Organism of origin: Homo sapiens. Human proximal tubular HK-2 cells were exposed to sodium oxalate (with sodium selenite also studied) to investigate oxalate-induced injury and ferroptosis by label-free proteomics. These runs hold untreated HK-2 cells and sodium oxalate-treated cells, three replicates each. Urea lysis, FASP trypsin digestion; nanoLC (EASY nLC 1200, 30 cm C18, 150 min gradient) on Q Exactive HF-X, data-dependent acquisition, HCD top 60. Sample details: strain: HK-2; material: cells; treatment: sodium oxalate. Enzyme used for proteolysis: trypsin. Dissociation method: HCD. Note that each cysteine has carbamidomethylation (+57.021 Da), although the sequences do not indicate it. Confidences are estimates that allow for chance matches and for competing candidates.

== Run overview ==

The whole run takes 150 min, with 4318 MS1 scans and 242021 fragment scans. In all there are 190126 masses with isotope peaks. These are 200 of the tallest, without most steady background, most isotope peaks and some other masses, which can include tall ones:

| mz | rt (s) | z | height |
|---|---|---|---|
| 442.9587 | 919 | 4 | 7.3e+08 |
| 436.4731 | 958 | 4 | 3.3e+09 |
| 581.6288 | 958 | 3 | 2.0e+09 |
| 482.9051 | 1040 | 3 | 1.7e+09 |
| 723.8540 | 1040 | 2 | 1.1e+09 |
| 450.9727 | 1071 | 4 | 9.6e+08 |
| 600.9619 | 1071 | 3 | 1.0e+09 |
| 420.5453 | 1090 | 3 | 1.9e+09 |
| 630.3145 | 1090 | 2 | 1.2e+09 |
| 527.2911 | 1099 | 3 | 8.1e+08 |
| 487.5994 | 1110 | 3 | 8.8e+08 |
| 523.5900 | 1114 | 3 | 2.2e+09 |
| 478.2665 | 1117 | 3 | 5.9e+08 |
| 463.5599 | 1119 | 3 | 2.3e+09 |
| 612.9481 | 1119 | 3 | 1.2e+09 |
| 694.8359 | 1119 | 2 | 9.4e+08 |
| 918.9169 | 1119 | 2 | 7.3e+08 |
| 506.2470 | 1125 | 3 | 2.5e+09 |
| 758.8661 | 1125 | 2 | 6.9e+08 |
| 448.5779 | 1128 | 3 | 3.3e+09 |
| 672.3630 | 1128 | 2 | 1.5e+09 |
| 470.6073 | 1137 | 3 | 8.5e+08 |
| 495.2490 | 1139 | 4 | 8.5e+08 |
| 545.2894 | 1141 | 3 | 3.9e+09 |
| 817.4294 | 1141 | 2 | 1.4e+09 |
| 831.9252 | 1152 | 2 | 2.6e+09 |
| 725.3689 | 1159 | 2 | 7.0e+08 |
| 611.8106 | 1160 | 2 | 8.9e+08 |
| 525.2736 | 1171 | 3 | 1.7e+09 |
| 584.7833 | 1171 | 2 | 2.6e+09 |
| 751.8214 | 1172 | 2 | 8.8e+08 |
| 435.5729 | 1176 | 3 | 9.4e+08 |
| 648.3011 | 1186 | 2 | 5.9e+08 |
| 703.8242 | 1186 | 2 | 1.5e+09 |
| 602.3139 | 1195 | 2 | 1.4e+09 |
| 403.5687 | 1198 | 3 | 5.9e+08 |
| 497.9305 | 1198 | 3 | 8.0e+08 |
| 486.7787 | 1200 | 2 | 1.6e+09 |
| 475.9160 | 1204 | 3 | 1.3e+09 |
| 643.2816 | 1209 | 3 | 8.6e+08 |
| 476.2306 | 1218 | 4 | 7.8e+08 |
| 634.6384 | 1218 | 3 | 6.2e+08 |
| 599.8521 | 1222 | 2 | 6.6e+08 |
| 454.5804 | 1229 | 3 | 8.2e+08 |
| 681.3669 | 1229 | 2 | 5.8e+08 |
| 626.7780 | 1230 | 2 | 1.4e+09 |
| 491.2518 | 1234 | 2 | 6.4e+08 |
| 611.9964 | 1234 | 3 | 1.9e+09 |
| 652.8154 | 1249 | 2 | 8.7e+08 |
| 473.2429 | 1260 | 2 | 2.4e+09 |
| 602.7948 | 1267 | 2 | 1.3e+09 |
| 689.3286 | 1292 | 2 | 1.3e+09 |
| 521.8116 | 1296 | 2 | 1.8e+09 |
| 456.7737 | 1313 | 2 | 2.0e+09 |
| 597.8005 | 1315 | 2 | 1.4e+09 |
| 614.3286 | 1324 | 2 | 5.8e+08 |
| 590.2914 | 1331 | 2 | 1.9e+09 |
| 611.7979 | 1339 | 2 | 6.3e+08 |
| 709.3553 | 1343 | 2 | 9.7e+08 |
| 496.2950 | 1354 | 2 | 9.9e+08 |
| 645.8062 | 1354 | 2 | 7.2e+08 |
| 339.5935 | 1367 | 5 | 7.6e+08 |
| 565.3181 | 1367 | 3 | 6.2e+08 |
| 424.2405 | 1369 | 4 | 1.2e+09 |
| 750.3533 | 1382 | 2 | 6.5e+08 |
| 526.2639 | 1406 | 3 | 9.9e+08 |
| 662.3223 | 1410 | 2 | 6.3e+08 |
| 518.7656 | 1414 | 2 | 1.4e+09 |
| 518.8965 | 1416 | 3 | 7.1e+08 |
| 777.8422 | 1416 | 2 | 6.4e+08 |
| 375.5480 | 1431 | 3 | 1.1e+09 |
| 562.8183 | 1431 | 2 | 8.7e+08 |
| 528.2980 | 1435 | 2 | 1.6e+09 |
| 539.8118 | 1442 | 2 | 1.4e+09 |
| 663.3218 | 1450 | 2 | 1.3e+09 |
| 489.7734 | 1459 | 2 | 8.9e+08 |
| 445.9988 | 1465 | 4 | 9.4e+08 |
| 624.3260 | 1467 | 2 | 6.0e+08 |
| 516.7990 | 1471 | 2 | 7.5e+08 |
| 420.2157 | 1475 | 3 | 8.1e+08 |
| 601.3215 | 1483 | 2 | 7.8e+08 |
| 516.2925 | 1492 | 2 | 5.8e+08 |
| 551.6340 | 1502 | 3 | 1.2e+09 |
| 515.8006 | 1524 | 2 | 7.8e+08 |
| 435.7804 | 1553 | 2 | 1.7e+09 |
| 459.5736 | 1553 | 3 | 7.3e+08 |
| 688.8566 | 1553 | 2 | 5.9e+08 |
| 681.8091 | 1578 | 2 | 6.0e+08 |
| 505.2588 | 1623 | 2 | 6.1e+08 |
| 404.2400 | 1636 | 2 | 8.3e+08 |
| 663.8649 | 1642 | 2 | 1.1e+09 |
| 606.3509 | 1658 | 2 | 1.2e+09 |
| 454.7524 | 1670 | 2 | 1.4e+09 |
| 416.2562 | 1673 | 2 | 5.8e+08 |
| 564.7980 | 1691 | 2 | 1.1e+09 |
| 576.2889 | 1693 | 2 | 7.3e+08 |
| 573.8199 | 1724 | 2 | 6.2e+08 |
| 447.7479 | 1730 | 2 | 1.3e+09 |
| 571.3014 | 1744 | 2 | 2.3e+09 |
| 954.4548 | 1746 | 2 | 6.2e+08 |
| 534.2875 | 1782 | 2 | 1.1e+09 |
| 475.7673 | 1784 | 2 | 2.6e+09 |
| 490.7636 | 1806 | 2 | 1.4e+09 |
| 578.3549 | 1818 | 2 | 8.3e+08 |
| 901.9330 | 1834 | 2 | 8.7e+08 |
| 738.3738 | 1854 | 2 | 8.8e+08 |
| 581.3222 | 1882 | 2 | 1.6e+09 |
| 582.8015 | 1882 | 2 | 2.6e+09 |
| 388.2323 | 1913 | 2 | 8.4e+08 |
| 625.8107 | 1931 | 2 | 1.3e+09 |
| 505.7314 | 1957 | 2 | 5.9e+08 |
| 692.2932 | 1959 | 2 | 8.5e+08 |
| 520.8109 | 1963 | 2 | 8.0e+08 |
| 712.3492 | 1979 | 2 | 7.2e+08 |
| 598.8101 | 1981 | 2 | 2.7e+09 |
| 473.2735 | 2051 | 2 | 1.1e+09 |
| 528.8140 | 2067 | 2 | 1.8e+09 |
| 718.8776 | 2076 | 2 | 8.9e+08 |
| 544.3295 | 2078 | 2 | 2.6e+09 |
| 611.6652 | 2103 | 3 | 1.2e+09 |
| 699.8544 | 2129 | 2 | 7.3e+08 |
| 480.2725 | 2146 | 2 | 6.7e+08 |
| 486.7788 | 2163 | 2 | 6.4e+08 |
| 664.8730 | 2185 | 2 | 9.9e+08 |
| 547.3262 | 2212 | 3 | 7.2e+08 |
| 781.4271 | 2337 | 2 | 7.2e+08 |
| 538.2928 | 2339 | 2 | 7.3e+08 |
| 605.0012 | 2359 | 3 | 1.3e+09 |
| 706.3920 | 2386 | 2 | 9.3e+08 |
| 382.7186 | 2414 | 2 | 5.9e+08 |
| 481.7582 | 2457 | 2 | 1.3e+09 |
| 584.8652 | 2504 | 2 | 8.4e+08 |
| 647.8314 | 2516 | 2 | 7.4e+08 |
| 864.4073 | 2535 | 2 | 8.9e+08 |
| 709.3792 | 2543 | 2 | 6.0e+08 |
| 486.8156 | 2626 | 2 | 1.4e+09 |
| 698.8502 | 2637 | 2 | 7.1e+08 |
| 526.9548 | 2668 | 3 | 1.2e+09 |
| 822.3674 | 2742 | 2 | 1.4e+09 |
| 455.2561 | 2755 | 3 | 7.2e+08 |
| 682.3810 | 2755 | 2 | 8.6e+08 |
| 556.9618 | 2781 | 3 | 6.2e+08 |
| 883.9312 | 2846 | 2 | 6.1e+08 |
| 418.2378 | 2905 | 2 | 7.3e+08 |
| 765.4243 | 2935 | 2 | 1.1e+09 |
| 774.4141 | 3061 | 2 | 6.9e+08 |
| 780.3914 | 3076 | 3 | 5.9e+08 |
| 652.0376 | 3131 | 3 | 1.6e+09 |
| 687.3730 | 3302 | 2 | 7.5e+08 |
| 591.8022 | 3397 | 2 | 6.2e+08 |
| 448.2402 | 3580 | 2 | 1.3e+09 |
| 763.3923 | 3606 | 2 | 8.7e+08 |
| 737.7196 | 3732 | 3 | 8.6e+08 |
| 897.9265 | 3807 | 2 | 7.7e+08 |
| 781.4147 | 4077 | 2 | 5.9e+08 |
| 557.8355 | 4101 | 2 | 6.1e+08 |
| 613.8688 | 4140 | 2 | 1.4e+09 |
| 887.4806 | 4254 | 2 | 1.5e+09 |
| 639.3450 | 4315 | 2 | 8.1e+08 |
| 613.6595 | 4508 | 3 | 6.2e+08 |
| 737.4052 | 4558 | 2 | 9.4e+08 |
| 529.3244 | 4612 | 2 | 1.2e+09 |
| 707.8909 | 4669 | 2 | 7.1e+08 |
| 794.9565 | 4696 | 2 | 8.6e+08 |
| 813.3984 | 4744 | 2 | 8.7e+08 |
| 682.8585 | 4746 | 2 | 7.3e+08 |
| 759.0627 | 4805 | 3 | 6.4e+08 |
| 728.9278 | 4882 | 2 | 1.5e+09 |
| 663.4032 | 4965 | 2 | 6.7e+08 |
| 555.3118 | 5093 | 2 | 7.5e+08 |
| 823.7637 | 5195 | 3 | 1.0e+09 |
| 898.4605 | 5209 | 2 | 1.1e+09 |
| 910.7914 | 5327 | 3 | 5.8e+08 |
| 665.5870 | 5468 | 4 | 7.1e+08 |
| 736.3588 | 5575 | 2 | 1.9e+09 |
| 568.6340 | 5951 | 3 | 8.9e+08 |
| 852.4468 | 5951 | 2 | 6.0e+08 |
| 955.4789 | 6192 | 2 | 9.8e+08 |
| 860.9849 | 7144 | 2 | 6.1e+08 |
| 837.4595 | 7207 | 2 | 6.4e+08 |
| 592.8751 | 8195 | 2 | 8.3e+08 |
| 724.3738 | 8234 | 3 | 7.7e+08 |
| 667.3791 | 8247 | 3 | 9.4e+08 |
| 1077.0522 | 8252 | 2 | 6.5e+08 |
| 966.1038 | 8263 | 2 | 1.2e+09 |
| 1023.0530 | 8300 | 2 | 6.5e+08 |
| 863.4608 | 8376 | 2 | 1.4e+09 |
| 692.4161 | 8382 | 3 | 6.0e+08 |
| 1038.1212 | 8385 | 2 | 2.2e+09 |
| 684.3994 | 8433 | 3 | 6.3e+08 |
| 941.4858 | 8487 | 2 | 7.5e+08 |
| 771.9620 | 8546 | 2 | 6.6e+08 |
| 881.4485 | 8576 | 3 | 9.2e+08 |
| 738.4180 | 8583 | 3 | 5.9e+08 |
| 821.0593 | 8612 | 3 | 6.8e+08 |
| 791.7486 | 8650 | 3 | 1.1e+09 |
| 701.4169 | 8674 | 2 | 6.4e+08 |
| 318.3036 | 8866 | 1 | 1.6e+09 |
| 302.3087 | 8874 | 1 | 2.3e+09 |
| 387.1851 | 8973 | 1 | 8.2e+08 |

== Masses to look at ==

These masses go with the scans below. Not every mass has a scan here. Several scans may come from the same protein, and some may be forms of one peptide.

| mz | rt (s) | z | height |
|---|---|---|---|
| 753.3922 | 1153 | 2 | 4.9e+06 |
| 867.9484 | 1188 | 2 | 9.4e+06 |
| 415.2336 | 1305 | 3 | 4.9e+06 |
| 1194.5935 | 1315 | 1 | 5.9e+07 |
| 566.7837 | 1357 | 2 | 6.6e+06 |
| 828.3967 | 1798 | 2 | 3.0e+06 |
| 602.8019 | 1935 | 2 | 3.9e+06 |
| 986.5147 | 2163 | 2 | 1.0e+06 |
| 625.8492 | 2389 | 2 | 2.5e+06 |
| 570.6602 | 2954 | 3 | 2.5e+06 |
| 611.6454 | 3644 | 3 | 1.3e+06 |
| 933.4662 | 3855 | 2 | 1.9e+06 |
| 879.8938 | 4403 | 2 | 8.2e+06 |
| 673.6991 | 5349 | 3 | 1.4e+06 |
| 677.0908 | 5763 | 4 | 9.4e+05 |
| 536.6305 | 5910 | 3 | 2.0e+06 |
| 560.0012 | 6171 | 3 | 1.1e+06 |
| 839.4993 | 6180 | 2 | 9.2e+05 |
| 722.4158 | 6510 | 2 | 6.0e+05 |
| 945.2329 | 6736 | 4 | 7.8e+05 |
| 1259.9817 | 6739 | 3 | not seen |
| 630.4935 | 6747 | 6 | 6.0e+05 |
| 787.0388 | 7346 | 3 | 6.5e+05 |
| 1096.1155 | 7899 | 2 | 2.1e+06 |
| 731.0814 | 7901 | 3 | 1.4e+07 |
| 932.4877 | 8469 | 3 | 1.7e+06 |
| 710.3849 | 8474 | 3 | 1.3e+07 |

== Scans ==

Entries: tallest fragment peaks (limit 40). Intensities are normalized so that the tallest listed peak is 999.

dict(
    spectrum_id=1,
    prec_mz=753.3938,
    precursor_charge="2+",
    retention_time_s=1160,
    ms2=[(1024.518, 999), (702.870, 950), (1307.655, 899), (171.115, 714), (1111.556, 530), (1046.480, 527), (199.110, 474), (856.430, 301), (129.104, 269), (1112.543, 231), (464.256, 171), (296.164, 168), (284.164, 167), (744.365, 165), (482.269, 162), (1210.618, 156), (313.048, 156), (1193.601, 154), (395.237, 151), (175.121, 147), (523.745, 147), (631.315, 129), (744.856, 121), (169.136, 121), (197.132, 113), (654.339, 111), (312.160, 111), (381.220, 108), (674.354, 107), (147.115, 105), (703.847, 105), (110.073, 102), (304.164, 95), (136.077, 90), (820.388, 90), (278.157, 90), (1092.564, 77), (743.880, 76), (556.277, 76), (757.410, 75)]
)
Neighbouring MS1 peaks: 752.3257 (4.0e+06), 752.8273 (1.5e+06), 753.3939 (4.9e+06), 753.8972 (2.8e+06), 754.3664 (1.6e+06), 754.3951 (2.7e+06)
Fragment annotation: 169.136 = internal-PV-CO, 171.115 = a2, 175.121 = y1, 197.132 = internal-PV, 199.110 = b2, 278.157 = b3-H2O, 284.164 = internal-PVS, 296.164 = b3, 304.164 = y2, 381.220 = internal-PPVS, 395.237 = b4, 464.256 = b5-H2O, 482.269 = b5, 556.277 = y10 2+, 631.315 = y5, 654.339 = y12 2+, 702.870 = y13 2+, 856.430 = y7, 1024.518 = y9, 1111.556 = y10, 1193.601 = y11-NH3, 1210.618 = y11, 1307.655 = y12
Possible identities:
* TPPVSPAPQPTEER - 99%

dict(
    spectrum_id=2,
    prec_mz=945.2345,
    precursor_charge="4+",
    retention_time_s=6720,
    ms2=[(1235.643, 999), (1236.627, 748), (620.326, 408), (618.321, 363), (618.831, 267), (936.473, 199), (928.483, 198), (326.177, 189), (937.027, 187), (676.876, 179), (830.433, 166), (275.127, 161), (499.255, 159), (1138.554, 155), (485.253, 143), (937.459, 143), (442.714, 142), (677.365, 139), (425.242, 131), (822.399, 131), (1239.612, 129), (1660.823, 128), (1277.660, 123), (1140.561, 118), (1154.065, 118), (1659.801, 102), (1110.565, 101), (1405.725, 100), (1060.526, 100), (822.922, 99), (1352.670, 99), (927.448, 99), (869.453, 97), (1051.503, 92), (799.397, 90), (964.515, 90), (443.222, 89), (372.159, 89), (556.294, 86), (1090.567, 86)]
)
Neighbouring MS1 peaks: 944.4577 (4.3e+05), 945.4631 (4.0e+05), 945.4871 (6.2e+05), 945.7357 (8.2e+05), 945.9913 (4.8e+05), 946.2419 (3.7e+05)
Fragment annotation: 275.127 = b2, 425.242 = internal-PVEV, 442.714 = b7 2+, 485.253 = b4, 499.255 = b8 2+, 618.321 = y11 2+, 620.326 = b10 2+, 799.397 = y7, 830.433 = y15 2+, 936.473 = b16-NH3 2+, 1051.503 = b18-NH3 2+, 1110.565 = b9, 1138.554 = y10, 1235.643 = y11, 1239.612 = b10
Possible identities:
* HHPLHDFILELYQTGSTEPVEVPPELCHGIQGK - 90%

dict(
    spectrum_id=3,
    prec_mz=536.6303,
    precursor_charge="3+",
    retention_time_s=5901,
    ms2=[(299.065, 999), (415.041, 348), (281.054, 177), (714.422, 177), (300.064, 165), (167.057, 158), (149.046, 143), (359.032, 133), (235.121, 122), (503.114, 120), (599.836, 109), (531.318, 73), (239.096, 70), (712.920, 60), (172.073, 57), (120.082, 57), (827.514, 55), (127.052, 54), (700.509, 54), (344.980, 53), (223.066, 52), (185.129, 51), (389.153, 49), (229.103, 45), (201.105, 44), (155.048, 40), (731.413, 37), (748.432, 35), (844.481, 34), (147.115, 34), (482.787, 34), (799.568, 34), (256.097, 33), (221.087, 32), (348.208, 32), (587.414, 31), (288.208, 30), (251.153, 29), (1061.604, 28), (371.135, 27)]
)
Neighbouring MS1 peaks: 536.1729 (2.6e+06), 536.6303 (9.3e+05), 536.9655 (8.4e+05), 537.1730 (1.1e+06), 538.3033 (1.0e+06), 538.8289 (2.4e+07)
Fragment annotation: 120.082 = immonium F, 155.048 = b2-NH3, 172.073 = b2, 288.208 = y2, 482.787 = y8 2+, 531.318 = y9 2+, 714.422 = y6, 827.514 = y7, 1061.604 = y9
Possible identities:
* GNDFLPHLPSLEIR - 90%

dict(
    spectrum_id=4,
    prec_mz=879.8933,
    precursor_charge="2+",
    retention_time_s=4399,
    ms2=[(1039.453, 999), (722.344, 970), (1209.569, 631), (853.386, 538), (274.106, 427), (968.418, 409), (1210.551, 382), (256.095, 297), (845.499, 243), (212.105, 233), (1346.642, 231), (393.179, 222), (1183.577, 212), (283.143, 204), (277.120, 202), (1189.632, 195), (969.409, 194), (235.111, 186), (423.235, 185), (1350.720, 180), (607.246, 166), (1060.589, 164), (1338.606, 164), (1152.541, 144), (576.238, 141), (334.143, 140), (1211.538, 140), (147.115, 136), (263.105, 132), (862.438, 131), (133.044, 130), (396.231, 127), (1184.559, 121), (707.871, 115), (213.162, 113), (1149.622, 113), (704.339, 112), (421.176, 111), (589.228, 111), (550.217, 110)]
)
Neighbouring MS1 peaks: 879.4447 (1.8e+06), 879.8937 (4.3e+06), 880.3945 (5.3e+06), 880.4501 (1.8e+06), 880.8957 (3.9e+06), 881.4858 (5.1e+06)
Fragment annotation: 147.115 = y1, 235.111 = internal-DF-CO, 256.095 = b3-H2O, 263.105 = internal-DF, 274.106 = b3, 277.120 = internal-FE, 334.143 = internal-FEG, 393.179 = a4, 421.176 = b4, 550.217 = b5, 576.238 = internal-PSDFE, 589.228 = b6-H2O, 607.246 = b6, 704.339 = y6-H2O, 722.344 = y6, 853.386 = y7, 968.418 = y8, 1039.453 = y9, 1152.541 = y10, 1209.569 = y11, 1338.606 = y12
Possible identities:
* ASDFEGIADMPSDFEK - 99%

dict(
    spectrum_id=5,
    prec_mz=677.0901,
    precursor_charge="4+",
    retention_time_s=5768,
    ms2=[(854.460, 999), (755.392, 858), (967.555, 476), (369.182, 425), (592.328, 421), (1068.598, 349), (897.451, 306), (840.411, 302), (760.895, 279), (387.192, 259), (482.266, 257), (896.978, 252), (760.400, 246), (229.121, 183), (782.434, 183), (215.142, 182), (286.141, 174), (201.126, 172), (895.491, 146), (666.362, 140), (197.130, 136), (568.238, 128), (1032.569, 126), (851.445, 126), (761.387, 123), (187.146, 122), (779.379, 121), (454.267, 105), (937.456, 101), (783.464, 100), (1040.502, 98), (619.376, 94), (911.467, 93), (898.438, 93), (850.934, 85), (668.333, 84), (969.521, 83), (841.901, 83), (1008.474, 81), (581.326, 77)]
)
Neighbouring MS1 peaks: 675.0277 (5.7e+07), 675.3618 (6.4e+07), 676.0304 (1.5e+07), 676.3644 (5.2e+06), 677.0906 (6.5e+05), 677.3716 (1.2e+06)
Fragment annotation: 201.126 = a2, 229.121 = b2, 666.362 = y11 2+, 760.400 = y13 2+, 760.895 = y13 2+ M+1, 782.434 = y6, 840.411 = y14 2+, 1032.569 = y8
Possible identities:
* LDPDSGQTVLCGMGELHIEIIHDR - 90%

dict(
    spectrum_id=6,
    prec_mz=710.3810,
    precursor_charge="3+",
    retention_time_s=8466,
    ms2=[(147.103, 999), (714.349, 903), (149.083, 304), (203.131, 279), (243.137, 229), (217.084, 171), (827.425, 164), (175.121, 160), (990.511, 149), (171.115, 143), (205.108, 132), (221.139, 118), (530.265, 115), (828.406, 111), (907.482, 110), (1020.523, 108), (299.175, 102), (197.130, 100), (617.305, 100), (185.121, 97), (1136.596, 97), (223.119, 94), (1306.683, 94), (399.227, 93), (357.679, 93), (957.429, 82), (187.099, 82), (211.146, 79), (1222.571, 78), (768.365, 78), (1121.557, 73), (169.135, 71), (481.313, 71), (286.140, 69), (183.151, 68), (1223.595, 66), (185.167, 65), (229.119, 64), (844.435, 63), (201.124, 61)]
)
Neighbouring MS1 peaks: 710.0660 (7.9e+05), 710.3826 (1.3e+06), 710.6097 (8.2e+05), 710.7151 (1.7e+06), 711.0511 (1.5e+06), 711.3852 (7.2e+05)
Fragment annotation: 171.115 = b2, 175.121 = y1, 286.140 = internal-DAV, 299.175 = b3, 357.679 = y6 2+, 399.227 = internal-LDAV, 530.265 = y4, 714.349 = y6
Possible identities:
* GIQPLLDAVTMYLPSPEER - 90%

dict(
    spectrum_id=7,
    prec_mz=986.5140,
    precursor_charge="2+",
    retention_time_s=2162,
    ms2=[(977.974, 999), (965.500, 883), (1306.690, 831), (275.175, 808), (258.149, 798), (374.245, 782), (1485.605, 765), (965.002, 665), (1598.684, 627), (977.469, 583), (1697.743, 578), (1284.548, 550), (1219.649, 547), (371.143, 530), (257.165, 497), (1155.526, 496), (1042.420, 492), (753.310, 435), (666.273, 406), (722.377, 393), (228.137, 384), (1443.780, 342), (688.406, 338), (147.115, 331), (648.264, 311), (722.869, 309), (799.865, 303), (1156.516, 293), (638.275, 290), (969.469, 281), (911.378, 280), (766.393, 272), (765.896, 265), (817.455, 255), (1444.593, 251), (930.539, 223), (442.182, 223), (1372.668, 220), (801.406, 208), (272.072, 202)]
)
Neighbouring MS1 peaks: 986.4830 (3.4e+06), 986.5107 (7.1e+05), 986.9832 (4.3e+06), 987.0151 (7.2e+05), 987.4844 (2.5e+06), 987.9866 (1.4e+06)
Fragment annotation: no ion series assigned
Possible identities: unknown

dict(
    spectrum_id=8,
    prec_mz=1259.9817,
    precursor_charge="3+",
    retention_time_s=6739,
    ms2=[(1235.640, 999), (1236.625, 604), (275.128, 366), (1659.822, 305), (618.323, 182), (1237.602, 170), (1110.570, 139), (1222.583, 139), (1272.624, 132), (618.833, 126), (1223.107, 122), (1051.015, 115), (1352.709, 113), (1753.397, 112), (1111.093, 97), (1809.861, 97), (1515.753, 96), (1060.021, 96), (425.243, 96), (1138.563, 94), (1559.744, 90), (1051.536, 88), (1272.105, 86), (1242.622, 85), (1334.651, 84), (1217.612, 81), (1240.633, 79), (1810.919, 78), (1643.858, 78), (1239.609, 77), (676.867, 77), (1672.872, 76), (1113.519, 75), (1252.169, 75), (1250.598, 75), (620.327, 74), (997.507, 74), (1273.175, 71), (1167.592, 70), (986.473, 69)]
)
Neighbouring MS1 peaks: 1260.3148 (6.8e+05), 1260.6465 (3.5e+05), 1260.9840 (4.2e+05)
The same neutral mass as scan 2, at another charge and at about the same time. Shared peaks include that scan's b2, b9, b10, b10 2+, y10, y11 and y11 2+.
Fragment annotation: 275.128 = b2, 425.243 = internal-PVEV, 618.323 = y11 2+, 620.327 = b10 2+, 676.867 = b11 2+, 986.473 = b17-H2O 2+, 997.507 = b8, 1051.015 = b18-H2O 2+, 1060.021 = b18 2+, 1110.570 = b9, 1138.563 = y10, 1217.612 = y11-H2O, 1222.583 = b21 2+, 1235.640 = y11, 1239.609 = b10, 1334.651 = y24 2+, 1352.709 = b11, 1515.753 = b12, 1643.858 = b13, 1659.822 = y15
Possible identities:
* HHPLHDFILELYQTGSTEPVEVPPELCHGIQGK - 90%

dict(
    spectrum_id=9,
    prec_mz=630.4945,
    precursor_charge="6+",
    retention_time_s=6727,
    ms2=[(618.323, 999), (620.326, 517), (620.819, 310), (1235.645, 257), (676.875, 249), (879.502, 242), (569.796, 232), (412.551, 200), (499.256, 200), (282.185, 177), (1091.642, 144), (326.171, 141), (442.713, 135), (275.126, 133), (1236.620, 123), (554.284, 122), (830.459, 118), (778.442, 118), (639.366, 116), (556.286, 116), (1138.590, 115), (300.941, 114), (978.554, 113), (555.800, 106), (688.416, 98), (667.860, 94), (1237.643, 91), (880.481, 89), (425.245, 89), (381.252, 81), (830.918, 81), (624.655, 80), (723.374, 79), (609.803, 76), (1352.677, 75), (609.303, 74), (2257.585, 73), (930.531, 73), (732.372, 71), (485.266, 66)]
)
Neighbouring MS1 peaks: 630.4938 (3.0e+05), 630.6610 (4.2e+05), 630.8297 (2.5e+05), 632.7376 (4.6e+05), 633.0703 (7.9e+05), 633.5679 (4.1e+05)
Same neutral mass as scan 8, at another charge and at about the same time. The peaks in common include scan 8's b2, b10 2+, b11 2+, y11 and y11 2+.
Fragment annotation: 275.126 = b2, 412.551 = y11 3+, 425.245 = internal-PVEV, 442.713 = b7 2+, 485.266 = b4, 499.256 = b8 2+, 555.800 = b9 2+, 569.796 = y10 2+, 609.303 = y11-H2O 2+, 609.803 = y11-NH3 2+, 618.323 = y11 2+, 620.326 = b10 2+, 639.366 = y6, 667.860 = y12 2+, 676.875 = b11 2+, 723.374 = y13-H2O 2+, 732.372 = y13 2+, 1138.590 = y10, 1235.645 = y11
Possible identities:
* HHPLHDFILELYQTGSTEPVEVPPELCHGIQGK - 90%

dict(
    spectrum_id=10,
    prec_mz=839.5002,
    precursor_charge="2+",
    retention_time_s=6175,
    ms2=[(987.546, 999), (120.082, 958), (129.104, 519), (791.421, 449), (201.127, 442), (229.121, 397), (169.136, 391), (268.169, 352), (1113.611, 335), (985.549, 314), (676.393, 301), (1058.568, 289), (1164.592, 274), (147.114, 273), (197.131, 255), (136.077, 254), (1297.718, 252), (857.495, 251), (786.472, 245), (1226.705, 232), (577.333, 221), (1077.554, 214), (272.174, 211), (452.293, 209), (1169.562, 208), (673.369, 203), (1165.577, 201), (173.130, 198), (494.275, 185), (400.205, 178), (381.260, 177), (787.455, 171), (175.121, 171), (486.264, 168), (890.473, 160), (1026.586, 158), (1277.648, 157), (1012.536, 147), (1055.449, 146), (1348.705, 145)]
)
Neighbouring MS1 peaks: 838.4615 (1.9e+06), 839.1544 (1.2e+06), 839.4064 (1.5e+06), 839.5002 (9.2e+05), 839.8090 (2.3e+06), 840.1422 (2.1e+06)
Fragment annotation: 169.136 = a2, 175.121 = y1, 197.131 = b2, 268.169 = b3, 381.260 = b4, 452.293 = b5, 673.369 = y6, 857.495 = y8, 985.549 = y9, 1113.611 = y10, 1226.705 = y11, 1297.718 = y12
Possible identities:
* PVALALQQALGQELAR - 99%

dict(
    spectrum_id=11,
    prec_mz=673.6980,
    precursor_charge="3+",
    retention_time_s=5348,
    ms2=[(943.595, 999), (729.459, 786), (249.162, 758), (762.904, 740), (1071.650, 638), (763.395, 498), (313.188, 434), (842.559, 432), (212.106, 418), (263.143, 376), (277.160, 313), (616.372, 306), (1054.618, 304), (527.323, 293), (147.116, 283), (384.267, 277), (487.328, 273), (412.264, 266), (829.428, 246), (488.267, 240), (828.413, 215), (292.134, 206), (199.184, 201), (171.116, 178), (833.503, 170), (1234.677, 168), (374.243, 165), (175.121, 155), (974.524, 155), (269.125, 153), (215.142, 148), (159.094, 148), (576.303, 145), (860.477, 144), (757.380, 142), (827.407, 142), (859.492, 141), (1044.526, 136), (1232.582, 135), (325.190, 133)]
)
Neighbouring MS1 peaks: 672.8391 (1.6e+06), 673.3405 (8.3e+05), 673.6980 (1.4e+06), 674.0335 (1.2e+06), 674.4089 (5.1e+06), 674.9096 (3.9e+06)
Fragment annotation: 147.116 = y1, 171.116 = b2, 757.380 = b14-H2O 2+, 762.904 = y13 2+
Possible identities:
* LGPNLPCEADIHTLILDK - 55%

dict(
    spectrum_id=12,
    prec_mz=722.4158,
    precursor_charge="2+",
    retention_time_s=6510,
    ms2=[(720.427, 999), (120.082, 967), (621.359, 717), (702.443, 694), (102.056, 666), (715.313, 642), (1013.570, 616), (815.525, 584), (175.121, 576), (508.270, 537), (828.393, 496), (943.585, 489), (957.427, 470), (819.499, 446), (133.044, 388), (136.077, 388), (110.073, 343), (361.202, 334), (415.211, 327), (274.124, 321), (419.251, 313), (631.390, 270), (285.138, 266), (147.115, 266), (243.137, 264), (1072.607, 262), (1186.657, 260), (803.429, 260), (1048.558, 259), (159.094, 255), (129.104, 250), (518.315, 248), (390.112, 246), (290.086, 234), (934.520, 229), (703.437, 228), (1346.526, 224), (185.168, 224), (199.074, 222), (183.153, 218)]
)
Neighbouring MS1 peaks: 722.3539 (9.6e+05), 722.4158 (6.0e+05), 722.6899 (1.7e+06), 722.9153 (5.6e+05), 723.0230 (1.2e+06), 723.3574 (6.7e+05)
Fragment annotation: 102.056 = immonium E, 175.121 = y1, 419.251 = y3, 518.315 = y4, 631.390 = y5, 702.443 = y6, 815.525 = y7, 943.585 = y8, 1072.607 = y9, 1186.657 = y10
Possible identities:
* GSLNEQIALVLMR - 99%
Apparently also in the isolation window: HFVDSELECNDVVLFWR (3+, m/z 722.35): 285.138 = b2, 361.202 = y2, 508.270 = y3, 621.359 = y4, 715.313 = b6, 720.427 = y5, 819.499 = y6, 828.393 = b7, 934.520 = y7

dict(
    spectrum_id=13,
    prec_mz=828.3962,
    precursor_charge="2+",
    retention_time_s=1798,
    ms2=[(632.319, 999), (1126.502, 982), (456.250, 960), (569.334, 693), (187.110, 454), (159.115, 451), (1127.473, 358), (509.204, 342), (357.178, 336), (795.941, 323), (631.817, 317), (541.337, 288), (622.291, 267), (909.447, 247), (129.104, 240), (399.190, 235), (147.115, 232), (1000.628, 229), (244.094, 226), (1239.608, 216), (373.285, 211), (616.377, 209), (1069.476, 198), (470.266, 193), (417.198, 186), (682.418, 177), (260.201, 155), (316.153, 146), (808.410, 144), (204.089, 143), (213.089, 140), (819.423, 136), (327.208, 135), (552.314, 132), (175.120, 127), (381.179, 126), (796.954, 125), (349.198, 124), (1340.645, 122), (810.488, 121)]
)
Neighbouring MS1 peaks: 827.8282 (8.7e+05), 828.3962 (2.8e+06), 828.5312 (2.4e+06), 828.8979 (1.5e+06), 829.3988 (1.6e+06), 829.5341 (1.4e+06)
Fragment annotation: 129.104 = y1-H2O, 147.115 = y1, 159.115 = a2, 187.110 = b2, 316.153 = b3, 399.190 = b4-H2O, 417.198 = b4, 509.204 = y4, 622.291 = y5, 808.410 = y7, 909.447 = y8, 1069.476 = y9, 1126.502 = y10, 1239.608 = y11, 1340.645 = y12
Possible identities:
* SVETLGCTSVICSDK - 99%

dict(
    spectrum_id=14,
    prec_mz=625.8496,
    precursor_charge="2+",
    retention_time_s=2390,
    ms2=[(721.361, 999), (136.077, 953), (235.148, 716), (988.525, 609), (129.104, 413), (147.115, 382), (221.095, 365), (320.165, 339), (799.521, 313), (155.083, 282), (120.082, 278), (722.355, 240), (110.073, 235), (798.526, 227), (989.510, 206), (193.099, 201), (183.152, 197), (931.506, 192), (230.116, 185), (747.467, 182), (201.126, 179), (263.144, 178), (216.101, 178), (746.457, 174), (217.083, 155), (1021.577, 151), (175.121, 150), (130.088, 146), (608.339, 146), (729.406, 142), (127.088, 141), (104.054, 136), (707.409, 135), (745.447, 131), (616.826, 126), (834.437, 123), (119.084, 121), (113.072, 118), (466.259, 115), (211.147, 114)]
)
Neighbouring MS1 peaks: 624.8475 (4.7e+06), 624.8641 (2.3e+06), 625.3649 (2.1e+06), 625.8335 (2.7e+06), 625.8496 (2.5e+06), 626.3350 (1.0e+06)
Fragment annotation: 120.082 = immonium F, 129.104 = y1-H2O, 130.088 = y1-NH3, 147.115 = y1, 230.116 = b2, 608.339 = y5, 616.826 = p-H2O 2+, 707.409 = y6, 1021.577 = y9
Possible identities:
* TQNTVVSINFK - 70%

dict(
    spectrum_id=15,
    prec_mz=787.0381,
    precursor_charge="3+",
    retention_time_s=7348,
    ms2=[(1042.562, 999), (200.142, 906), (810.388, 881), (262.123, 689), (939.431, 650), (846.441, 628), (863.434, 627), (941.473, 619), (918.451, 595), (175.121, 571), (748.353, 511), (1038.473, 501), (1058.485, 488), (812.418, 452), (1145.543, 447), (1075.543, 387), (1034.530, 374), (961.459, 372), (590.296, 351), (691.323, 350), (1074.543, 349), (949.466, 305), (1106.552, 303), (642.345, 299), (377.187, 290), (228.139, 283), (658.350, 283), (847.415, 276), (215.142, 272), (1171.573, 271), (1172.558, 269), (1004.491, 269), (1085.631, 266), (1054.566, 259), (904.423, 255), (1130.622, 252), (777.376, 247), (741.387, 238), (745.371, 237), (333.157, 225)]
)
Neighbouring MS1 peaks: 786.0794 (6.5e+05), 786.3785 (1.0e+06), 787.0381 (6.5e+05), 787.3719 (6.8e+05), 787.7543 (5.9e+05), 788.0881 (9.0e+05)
Fragment annotation: no ion series assigned
Possible identities: unknown

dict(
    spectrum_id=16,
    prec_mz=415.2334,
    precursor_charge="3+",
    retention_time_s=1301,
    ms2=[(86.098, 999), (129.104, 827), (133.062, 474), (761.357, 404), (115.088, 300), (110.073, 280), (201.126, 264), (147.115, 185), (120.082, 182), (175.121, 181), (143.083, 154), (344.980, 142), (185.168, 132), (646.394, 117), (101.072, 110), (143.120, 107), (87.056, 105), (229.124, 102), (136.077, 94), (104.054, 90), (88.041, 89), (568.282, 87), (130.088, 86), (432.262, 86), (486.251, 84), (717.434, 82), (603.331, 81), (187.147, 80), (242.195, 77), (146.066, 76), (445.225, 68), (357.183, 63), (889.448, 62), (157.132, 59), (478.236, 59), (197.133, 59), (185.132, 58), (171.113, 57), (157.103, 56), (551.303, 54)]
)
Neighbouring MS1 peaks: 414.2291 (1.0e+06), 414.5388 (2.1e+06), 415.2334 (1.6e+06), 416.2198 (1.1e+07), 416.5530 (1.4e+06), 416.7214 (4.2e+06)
Fragment annotation: 86.098 = immonium L/I, 88.041 = immonium D, 115.088 = a2, 129.104 = y1-H2O, 130.088 = y1-NH3, 143.083 = b2, 147.115 = y1, 445.225 = y7 2+, 551.303 = y9 2+, 761.357 = y6, 889.448 = y7
Possible identities:
* AAVLKPSDWEK - 80%

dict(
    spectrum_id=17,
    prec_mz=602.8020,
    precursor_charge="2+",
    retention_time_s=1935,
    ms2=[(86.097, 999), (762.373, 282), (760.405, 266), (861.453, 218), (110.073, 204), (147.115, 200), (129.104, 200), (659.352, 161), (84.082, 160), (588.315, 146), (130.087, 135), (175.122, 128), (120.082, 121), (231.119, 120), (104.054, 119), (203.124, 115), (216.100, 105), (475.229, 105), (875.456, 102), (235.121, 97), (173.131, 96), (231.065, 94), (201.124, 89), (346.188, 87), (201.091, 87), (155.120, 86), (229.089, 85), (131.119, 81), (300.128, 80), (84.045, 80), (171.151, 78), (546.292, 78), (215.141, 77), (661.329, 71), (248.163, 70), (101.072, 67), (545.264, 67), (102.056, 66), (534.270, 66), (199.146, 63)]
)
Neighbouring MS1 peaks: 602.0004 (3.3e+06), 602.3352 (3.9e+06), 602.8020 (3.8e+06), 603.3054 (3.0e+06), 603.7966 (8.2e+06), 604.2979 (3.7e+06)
Fragment annotation: 84.045 = immonium E-H2O, 86.097 = immonium L/I, 102.056 = immonium E, 175.122 = y1, 231.065 = b2, 346.188 = y3, 475.229 = y4, 588.315 = y5, 659.352 = y6, 760.405 = y7, 861.453 = y8
Possible identities:
* DDLTTALEGNR - 99%

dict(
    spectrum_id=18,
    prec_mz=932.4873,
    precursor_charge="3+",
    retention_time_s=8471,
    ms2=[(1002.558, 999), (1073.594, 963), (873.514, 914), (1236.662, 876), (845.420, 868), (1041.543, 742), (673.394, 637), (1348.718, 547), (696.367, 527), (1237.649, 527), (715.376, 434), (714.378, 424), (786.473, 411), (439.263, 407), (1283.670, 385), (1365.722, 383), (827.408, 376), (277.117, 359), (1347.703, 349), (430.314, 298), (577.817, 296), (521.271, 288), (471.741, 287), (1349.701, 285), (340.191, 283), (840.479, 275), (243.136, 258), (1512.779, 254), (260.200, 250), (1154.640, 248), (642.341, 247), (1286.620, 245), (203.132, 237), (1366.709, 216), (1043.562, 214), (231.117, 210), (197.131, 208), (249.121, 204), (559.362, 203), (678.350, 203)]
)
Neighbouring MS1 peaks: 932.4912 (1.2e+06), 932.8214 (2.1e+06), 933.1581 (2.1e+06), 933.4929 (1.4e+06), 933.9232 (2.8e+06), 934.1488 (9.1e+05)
Fragment annotation: 197.131 = internal-PV, 243.136 = internal-IE, 260.200 = y2, 340.191 = b3, 439.263 = internal-PVIE, 673.394 = y6, 696.367 = b7-H2O, 714.378 = b7, 715.376 = internal-PVIEFE, 827.408 = b8-H2O, 845.420 = b8, 873.514 = y8, 1002.558 = y9, 1041.543 = b10, 1073.594 = y10, 1236.662 = y11, 1283.670 = b12, 1347.703 = y12-H2O, 1348.718 = y12-H2O M+1, 1349.701 = y24 2+, 1512.779 = y13
Possible identities:
* PIETSSVMPVIEFEYAESINEGLLK - 99%

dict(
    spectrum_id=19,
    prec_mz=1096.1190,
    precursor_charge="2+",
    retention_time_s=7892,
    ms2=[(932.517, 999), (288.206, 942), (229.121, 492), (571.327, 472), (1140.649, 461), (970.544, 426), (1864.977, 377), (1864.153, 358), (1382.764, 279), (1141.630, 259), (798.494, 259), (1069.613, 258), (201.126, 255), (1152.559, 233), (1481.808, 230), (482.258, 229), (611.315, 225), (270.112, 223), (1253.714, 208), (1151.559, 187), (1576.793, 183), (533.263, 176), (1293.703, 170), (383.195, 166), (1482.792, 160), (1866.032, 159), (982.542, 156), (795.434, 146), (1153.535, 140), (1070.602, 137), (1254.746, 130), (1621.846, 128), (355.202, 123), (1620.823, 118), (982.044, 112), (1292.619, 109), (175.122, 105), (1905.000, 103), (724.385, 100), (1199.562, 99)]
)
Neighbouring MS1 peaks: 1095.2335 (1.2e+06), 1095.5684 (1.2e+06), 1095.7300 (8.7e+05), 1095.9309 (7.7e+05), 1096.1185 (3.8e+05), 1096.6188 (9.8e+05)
Fragment annotation: 175.122 = y1, 201.126 = a2, 229.121 = b2, 270.112 = internal-PGD, 288.206 = y2, 383.195 = internal-PGDI, 482.258 = b5, 571.327 = y5, 611.315 = internal-PGDIVE, 798.494 = y7, 932.517 = y18 2+, 970.544 = y9, 982.044 = y19 2+, 982.542 = y19 2+ M+1, 1069.613 = y10, 1140.649 = y11, 1253.714 = y12, 1382.764 = y13
Possible identities:
* DIVPGDIVEIAVGDKVPADIR - 99%

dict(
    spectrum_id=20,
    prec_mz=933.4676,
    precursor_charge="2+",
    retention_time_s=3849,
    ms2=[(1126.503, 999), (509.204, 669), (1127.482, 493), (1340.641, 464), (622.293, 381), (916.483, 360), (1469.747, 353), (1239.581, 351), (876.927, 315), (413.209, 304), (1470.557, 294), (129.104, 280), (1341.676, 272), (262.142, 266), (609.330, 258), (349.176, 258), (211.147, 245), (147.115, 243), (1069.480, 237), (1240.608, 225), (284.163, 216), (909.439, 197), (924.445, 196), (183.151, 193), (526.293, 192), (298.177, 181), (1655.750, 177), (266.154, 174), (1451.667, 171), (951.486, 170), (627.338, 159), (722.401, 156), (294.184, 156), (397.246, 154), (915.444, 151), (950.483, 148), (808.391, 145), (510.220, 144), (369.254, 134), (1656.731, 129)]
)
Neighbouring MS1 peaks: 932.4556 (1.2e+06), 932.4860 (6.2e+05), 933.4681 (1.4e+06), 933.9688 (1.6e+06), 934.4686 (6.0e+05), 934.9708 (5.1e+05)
Compared with scan 13, this peptide measures about 210.14 Da heavier. Shared peaks include scan 13's y1, y4, y5, y8, y9, y10, y11 and y12. Moved by the same mass: scan 13's b2 to 397.246 (b4 here), b3 to 526.293 (b5 here), b4 to 627.338 (b6 here).
Fragment annotation: 129.104 = y1-H2O, 147.115 = y1, 183.151 = a2, 211.147 = b2, 262.142 = y2, 266.154 = internal-PSV-H2O, 284.163 = internal-PSV, 298.177 = b3, 349.176 = y3, 369.254 = a4, 397.246 = b4, 413.209 = internal-PSVE, 509.204 = y4, 526.293 = b5, 609.330 = b6-H2O, 622.293 = y5, 627.338 = b6, 722.401 = b7-H2O, 808.391 = y7, 876.927 = y16 2+, 909.439 = y8, 924.445 = p-H2O 2+, 1069.480 = y9, 1126.503 = y10, 1239.581 = y11, 1340.641 = y12, 1451.667 = y13-H2O, 1655.750 = y15
Possible identities:
* LPSVETLGCTSVICSDK - 99%

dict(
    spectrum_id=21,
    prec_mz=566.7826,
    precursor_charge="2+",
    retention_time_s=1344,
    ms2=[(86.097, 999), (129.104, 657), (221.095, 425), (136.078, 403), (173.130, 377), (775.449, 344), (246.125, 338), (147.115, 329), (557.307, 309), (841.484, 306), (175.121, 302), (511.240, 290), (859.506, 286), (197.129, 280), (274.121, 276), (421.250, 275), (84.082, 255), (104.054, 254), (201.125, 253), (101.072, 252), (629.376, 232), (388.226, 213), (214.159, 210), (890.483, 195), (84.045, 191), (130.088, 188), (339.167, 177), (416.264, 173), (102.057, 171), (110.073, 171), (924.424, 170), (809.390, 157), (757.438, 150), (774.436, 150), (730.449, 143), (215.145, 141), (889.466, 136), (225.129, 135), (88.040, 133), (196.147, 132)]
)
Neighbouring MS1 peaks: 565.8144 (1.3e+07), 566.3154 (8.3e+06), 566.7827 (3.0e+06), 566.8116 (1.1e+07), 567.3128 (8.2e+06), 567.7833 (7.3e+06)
Fragment annotation: 84.045 = immonium E-H2O, 86.097 = immonium L/I, 88.040 = immonium D, 101.072 = immonium Q, 102.057 = a1, 104.054 = immonium M, 175.121 = y1, 416.264 = y3, 629.376 = y5, 757.438 = y6
Possible identities:
* EDMQNVLQR - 65%

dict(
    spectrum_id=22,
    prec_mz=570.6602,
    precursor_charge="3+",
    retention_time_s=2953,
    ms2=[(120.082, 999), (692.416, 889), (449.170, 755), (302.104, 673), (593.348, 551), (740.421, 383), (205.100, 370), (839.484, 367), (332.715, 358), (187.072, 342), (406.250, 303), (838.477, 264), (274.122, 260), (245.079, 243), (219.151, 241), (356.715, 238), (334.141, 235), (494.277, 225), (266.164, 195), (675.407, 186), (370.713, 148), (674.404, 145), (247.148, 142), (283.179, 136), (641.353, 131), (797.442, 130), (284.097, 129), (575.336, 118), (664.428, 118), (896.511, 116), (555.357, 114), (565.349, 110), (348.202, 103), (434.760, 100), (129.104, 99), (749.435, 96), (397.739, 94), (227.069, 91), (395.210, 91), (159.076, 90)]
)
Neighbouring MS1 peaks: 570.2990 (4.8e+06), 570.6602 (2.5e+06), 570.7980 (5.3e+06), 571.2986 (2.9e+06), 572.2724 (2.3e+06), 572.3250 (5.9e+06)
Fragment annotation: no ion series assigned
Possible identities: unknown

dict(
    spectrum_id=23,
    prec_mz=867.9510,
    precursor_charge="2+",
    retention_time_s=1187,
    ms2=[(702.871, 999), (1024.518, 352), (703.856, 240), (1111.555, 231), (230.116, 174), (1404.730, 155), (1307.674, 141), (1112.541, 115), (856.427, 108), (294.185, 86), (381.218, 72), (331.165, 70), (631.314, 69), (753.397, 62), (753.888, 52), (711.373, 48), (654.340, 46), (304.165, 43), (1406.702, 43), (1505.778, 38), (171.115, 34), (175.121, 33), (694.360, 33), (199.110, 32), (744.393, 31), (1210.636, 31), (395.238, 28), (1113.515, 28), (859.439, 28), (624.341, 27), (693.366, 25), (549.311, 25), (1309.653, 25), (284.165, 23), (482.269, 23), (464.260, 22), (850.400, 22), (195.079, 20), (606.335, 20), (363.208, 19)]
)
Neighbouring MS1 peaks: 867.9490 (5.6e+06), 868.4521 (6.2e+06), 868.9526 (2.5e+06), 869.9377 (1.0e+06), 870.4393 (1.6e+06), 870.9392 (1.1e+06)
Relative to scan 1, the neutral mass is about 229.11 Da heavier. Recurring here: that scan's y2, y5, y7, y9, y10, y12, y12 2+ and y13 2+. Moved by the same mass: that scan's b4 to 624.341 (b6 here), b5 to 711.373 (b7 here).
Fragment annotation: 171.115 = internal-TP-CO, 175.121 = y1, 199.110 = internal-TP, 230.116 = b2, 284.165 = internal-PVS, 294.185 = internal-PPV, 304.165 = y2, 331.165 = b3, 381.218 = internal-PPVS, 549.311 = internal-PPVSPA, 606.335 = b6-H2O, 624.341 = b6, 631.314 = y5, 654.340 = y12 2+, 693.366 = b7-H2O, 702.871 = y13 2+, 711.373 = b7, 744.393 = y14-H2O 2+, 753.397 = y14 2+, 856.427 = y7, 859.439 = p-NH3 2+, 1024.518 = y9, 1111.555 = y10, 1307.674 = y12, 1404.730 = y13, 1505.778 = y14
Possible identities:
* TQTPPVSPAPQPTEER - 99%

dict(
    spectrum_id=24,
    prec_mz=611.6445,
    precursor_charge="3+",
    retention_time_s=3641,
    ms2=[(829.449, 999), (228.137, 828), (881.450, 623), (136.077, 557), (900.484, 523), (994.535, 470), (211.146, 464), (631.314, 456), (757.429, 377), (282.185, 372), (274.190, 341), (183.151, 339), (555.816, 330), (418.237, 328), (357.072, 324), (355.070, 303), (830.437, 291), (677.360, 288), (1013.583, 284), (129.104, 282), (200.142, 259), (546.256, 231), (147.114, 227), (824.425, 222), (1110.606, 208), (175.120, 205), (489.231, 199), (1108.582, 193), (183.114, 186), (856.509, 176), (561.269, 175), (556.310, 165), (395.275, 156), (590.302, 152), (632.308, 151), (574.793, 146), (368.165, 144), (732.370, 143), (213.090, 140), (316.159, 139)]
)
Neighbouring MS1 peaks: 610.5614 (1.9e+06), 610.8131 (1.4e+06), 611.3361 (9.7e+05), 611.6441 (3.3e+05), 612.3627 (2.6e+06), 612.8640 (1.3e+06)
Fragment annotation: 136.077 = immonium Y, 175.120 = y1, 316.159 = y5 2+, 631.314 = y5
Possible identities:
* AALEEVYPDLTPEETR - 60%

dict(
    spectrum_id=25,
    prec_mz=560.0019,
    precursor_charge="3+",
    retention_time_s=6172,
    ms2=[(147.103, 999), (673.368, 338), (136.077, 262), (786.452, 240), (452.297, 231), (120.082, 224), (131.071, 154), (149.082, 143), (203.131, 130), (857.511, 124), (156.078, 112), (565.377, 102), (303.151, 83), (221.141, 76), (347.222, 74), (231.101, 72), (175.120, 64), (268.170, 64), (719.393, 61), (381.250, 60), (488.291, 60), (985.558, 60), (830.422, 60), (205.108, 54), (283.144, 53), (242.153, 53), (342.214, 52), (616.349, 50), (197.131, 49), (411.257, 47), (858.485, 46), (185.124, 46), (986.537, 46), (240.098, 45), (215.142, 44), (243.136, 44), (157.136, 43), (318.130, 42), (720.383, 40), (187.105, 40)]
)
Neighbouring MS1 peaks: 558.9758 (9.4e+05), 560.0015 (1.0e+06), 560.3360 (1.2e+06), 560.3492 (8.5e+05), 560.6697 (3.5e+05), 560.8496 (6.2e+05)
Same neutral mass as scan 10, at another charge and at about the same time. The peaks in common include that scan's b2, b3, b4, b5, y1, y6 and y9.
Fragment annotation: 175.120 = y1, 197.131 = b2, 242.153 = internal-ALG, 268.170 = b3, 342.214 = y3-NH3, 381.250 = b4, 452.297 = b5, 488.291 = y4, 565.377 = b6, 616.349 = y5, 673.368 = y6, 786.452 = y7, 985.558 = y9
Possible identities:
* PVALALQQALGQELAR - 99%

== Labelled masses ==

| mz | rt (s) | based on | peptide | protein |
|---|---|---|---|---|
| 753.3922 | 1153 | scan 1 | TPPVSPAPQPTEER | CTTN |
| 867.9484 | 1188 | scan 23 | TQTPPVSPAPQPTEER | CTTN |
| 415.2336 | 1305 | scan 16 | AAVLKPSDWEK (uncertain) | XRN2, if the peptide is right |
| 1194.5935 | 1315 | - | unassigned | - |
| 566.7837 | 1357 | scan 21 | EDMQNVLQR (uncertain) | ACBD5, if the peptide is right |
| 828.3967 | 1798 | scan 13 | SVETLGCTSVICSDK | ATP2A2 (or a close relative) |
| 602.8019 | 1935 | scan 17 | DDLTTALEGNR | BCAT1 |
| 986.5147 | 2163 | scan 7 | unassigned | - |
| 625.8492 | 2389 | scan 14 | TQNTVVSINFK (uncertain) | XRN2, if the peptide is right |
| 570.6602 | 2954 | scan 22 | unassigned | - |
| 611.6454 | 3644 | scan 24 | AALEEVYPDLTPEETR (uncertain) | XRN2, if the peptide is right |
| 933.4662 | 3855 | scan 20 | LPSVETLGCTSVICSDK | ATP2A2 (or a close relative) |
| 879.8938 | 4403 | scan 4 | ASDFEGIADMPSDFEK | XRN2 |
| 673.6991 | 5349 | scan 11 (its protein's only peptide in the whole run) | LGPNLPCEADIHTLILDK (uncertain) | CEP97, if the peptide is right (rests on one peptide) |
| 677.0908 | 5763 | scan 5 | LDPDSGQTVLCGMGELHIEIIHDR | GFM2 |
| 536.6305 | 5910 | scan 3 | GNDFLPHLPSLEIR | XRN2 |
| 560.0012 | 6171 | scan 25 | PVALALQQALGQELAR | INTS1 |
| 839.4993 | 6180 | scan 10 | PVALALQQALGQELAR | INTS1 |
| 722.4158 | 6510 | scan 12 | GSLNEQIALVLMR | ACBD5 |
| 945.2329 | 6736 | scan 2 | HHPLHDFILELYQTGSTEPVEVPPELCHGIQGK | XRN2 |
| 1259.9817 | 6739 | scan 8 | HHPLHDFILELYQTGSTEPVEVPPELCHGIQGK | XRN2 |
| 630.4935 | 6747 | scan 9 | HHPLHDFILELYQTGSTEPVEVPPELCHGIQGK | XRN2 |
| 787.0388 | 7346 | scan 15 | unassigned | - |
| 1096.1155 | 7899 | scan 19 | DIVPGDIVEIAVGDKVPADIR | ATP2A2 |
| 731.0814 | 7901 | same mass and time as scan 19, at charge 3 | DIVPGDIVEIAVGDKVPADIR | ATP2A2 |
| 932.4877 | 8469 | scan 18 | PIETSSVMPVIEFEYAESINEGLLK | GFM2 |
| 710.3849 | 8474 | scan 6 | GIQPLLDAVTMYLPSPEER | GFM2 |

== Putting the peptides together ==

- Scans 1 and 23: 2 peptides of Src substrate cortactin (CTTN, Q14247). These scans cover residues 399-414 of its 550 residues.
- Scans 2, 3, 4, 8 and 9: 3 peptides of 5'-3' exoribonuclease 2 (XRN2, Q9H0D6). These scans cover residues 343-356, 572-587 and 689-721 of its 950 residues. Scans 14, 16 and 24 may belong here too.
- Scans 5, 6 and 18: 3 peptides of Ribosome-releasing factor 2, mitochondrial (GFM2, Q969S9). These scans cover residues 337-355, 523-546 and 597-621 of its 779 residues.
- Scans 13, 19 and 20: 3 peptides of Sarcoplasmic/endoplasmic reticulum calcium ATPase 2 (ATP2A2, P16615). These scans cover residues 144-164 and 336-352 of its 1042 residues. 2 of the peptides could also come from a close relative.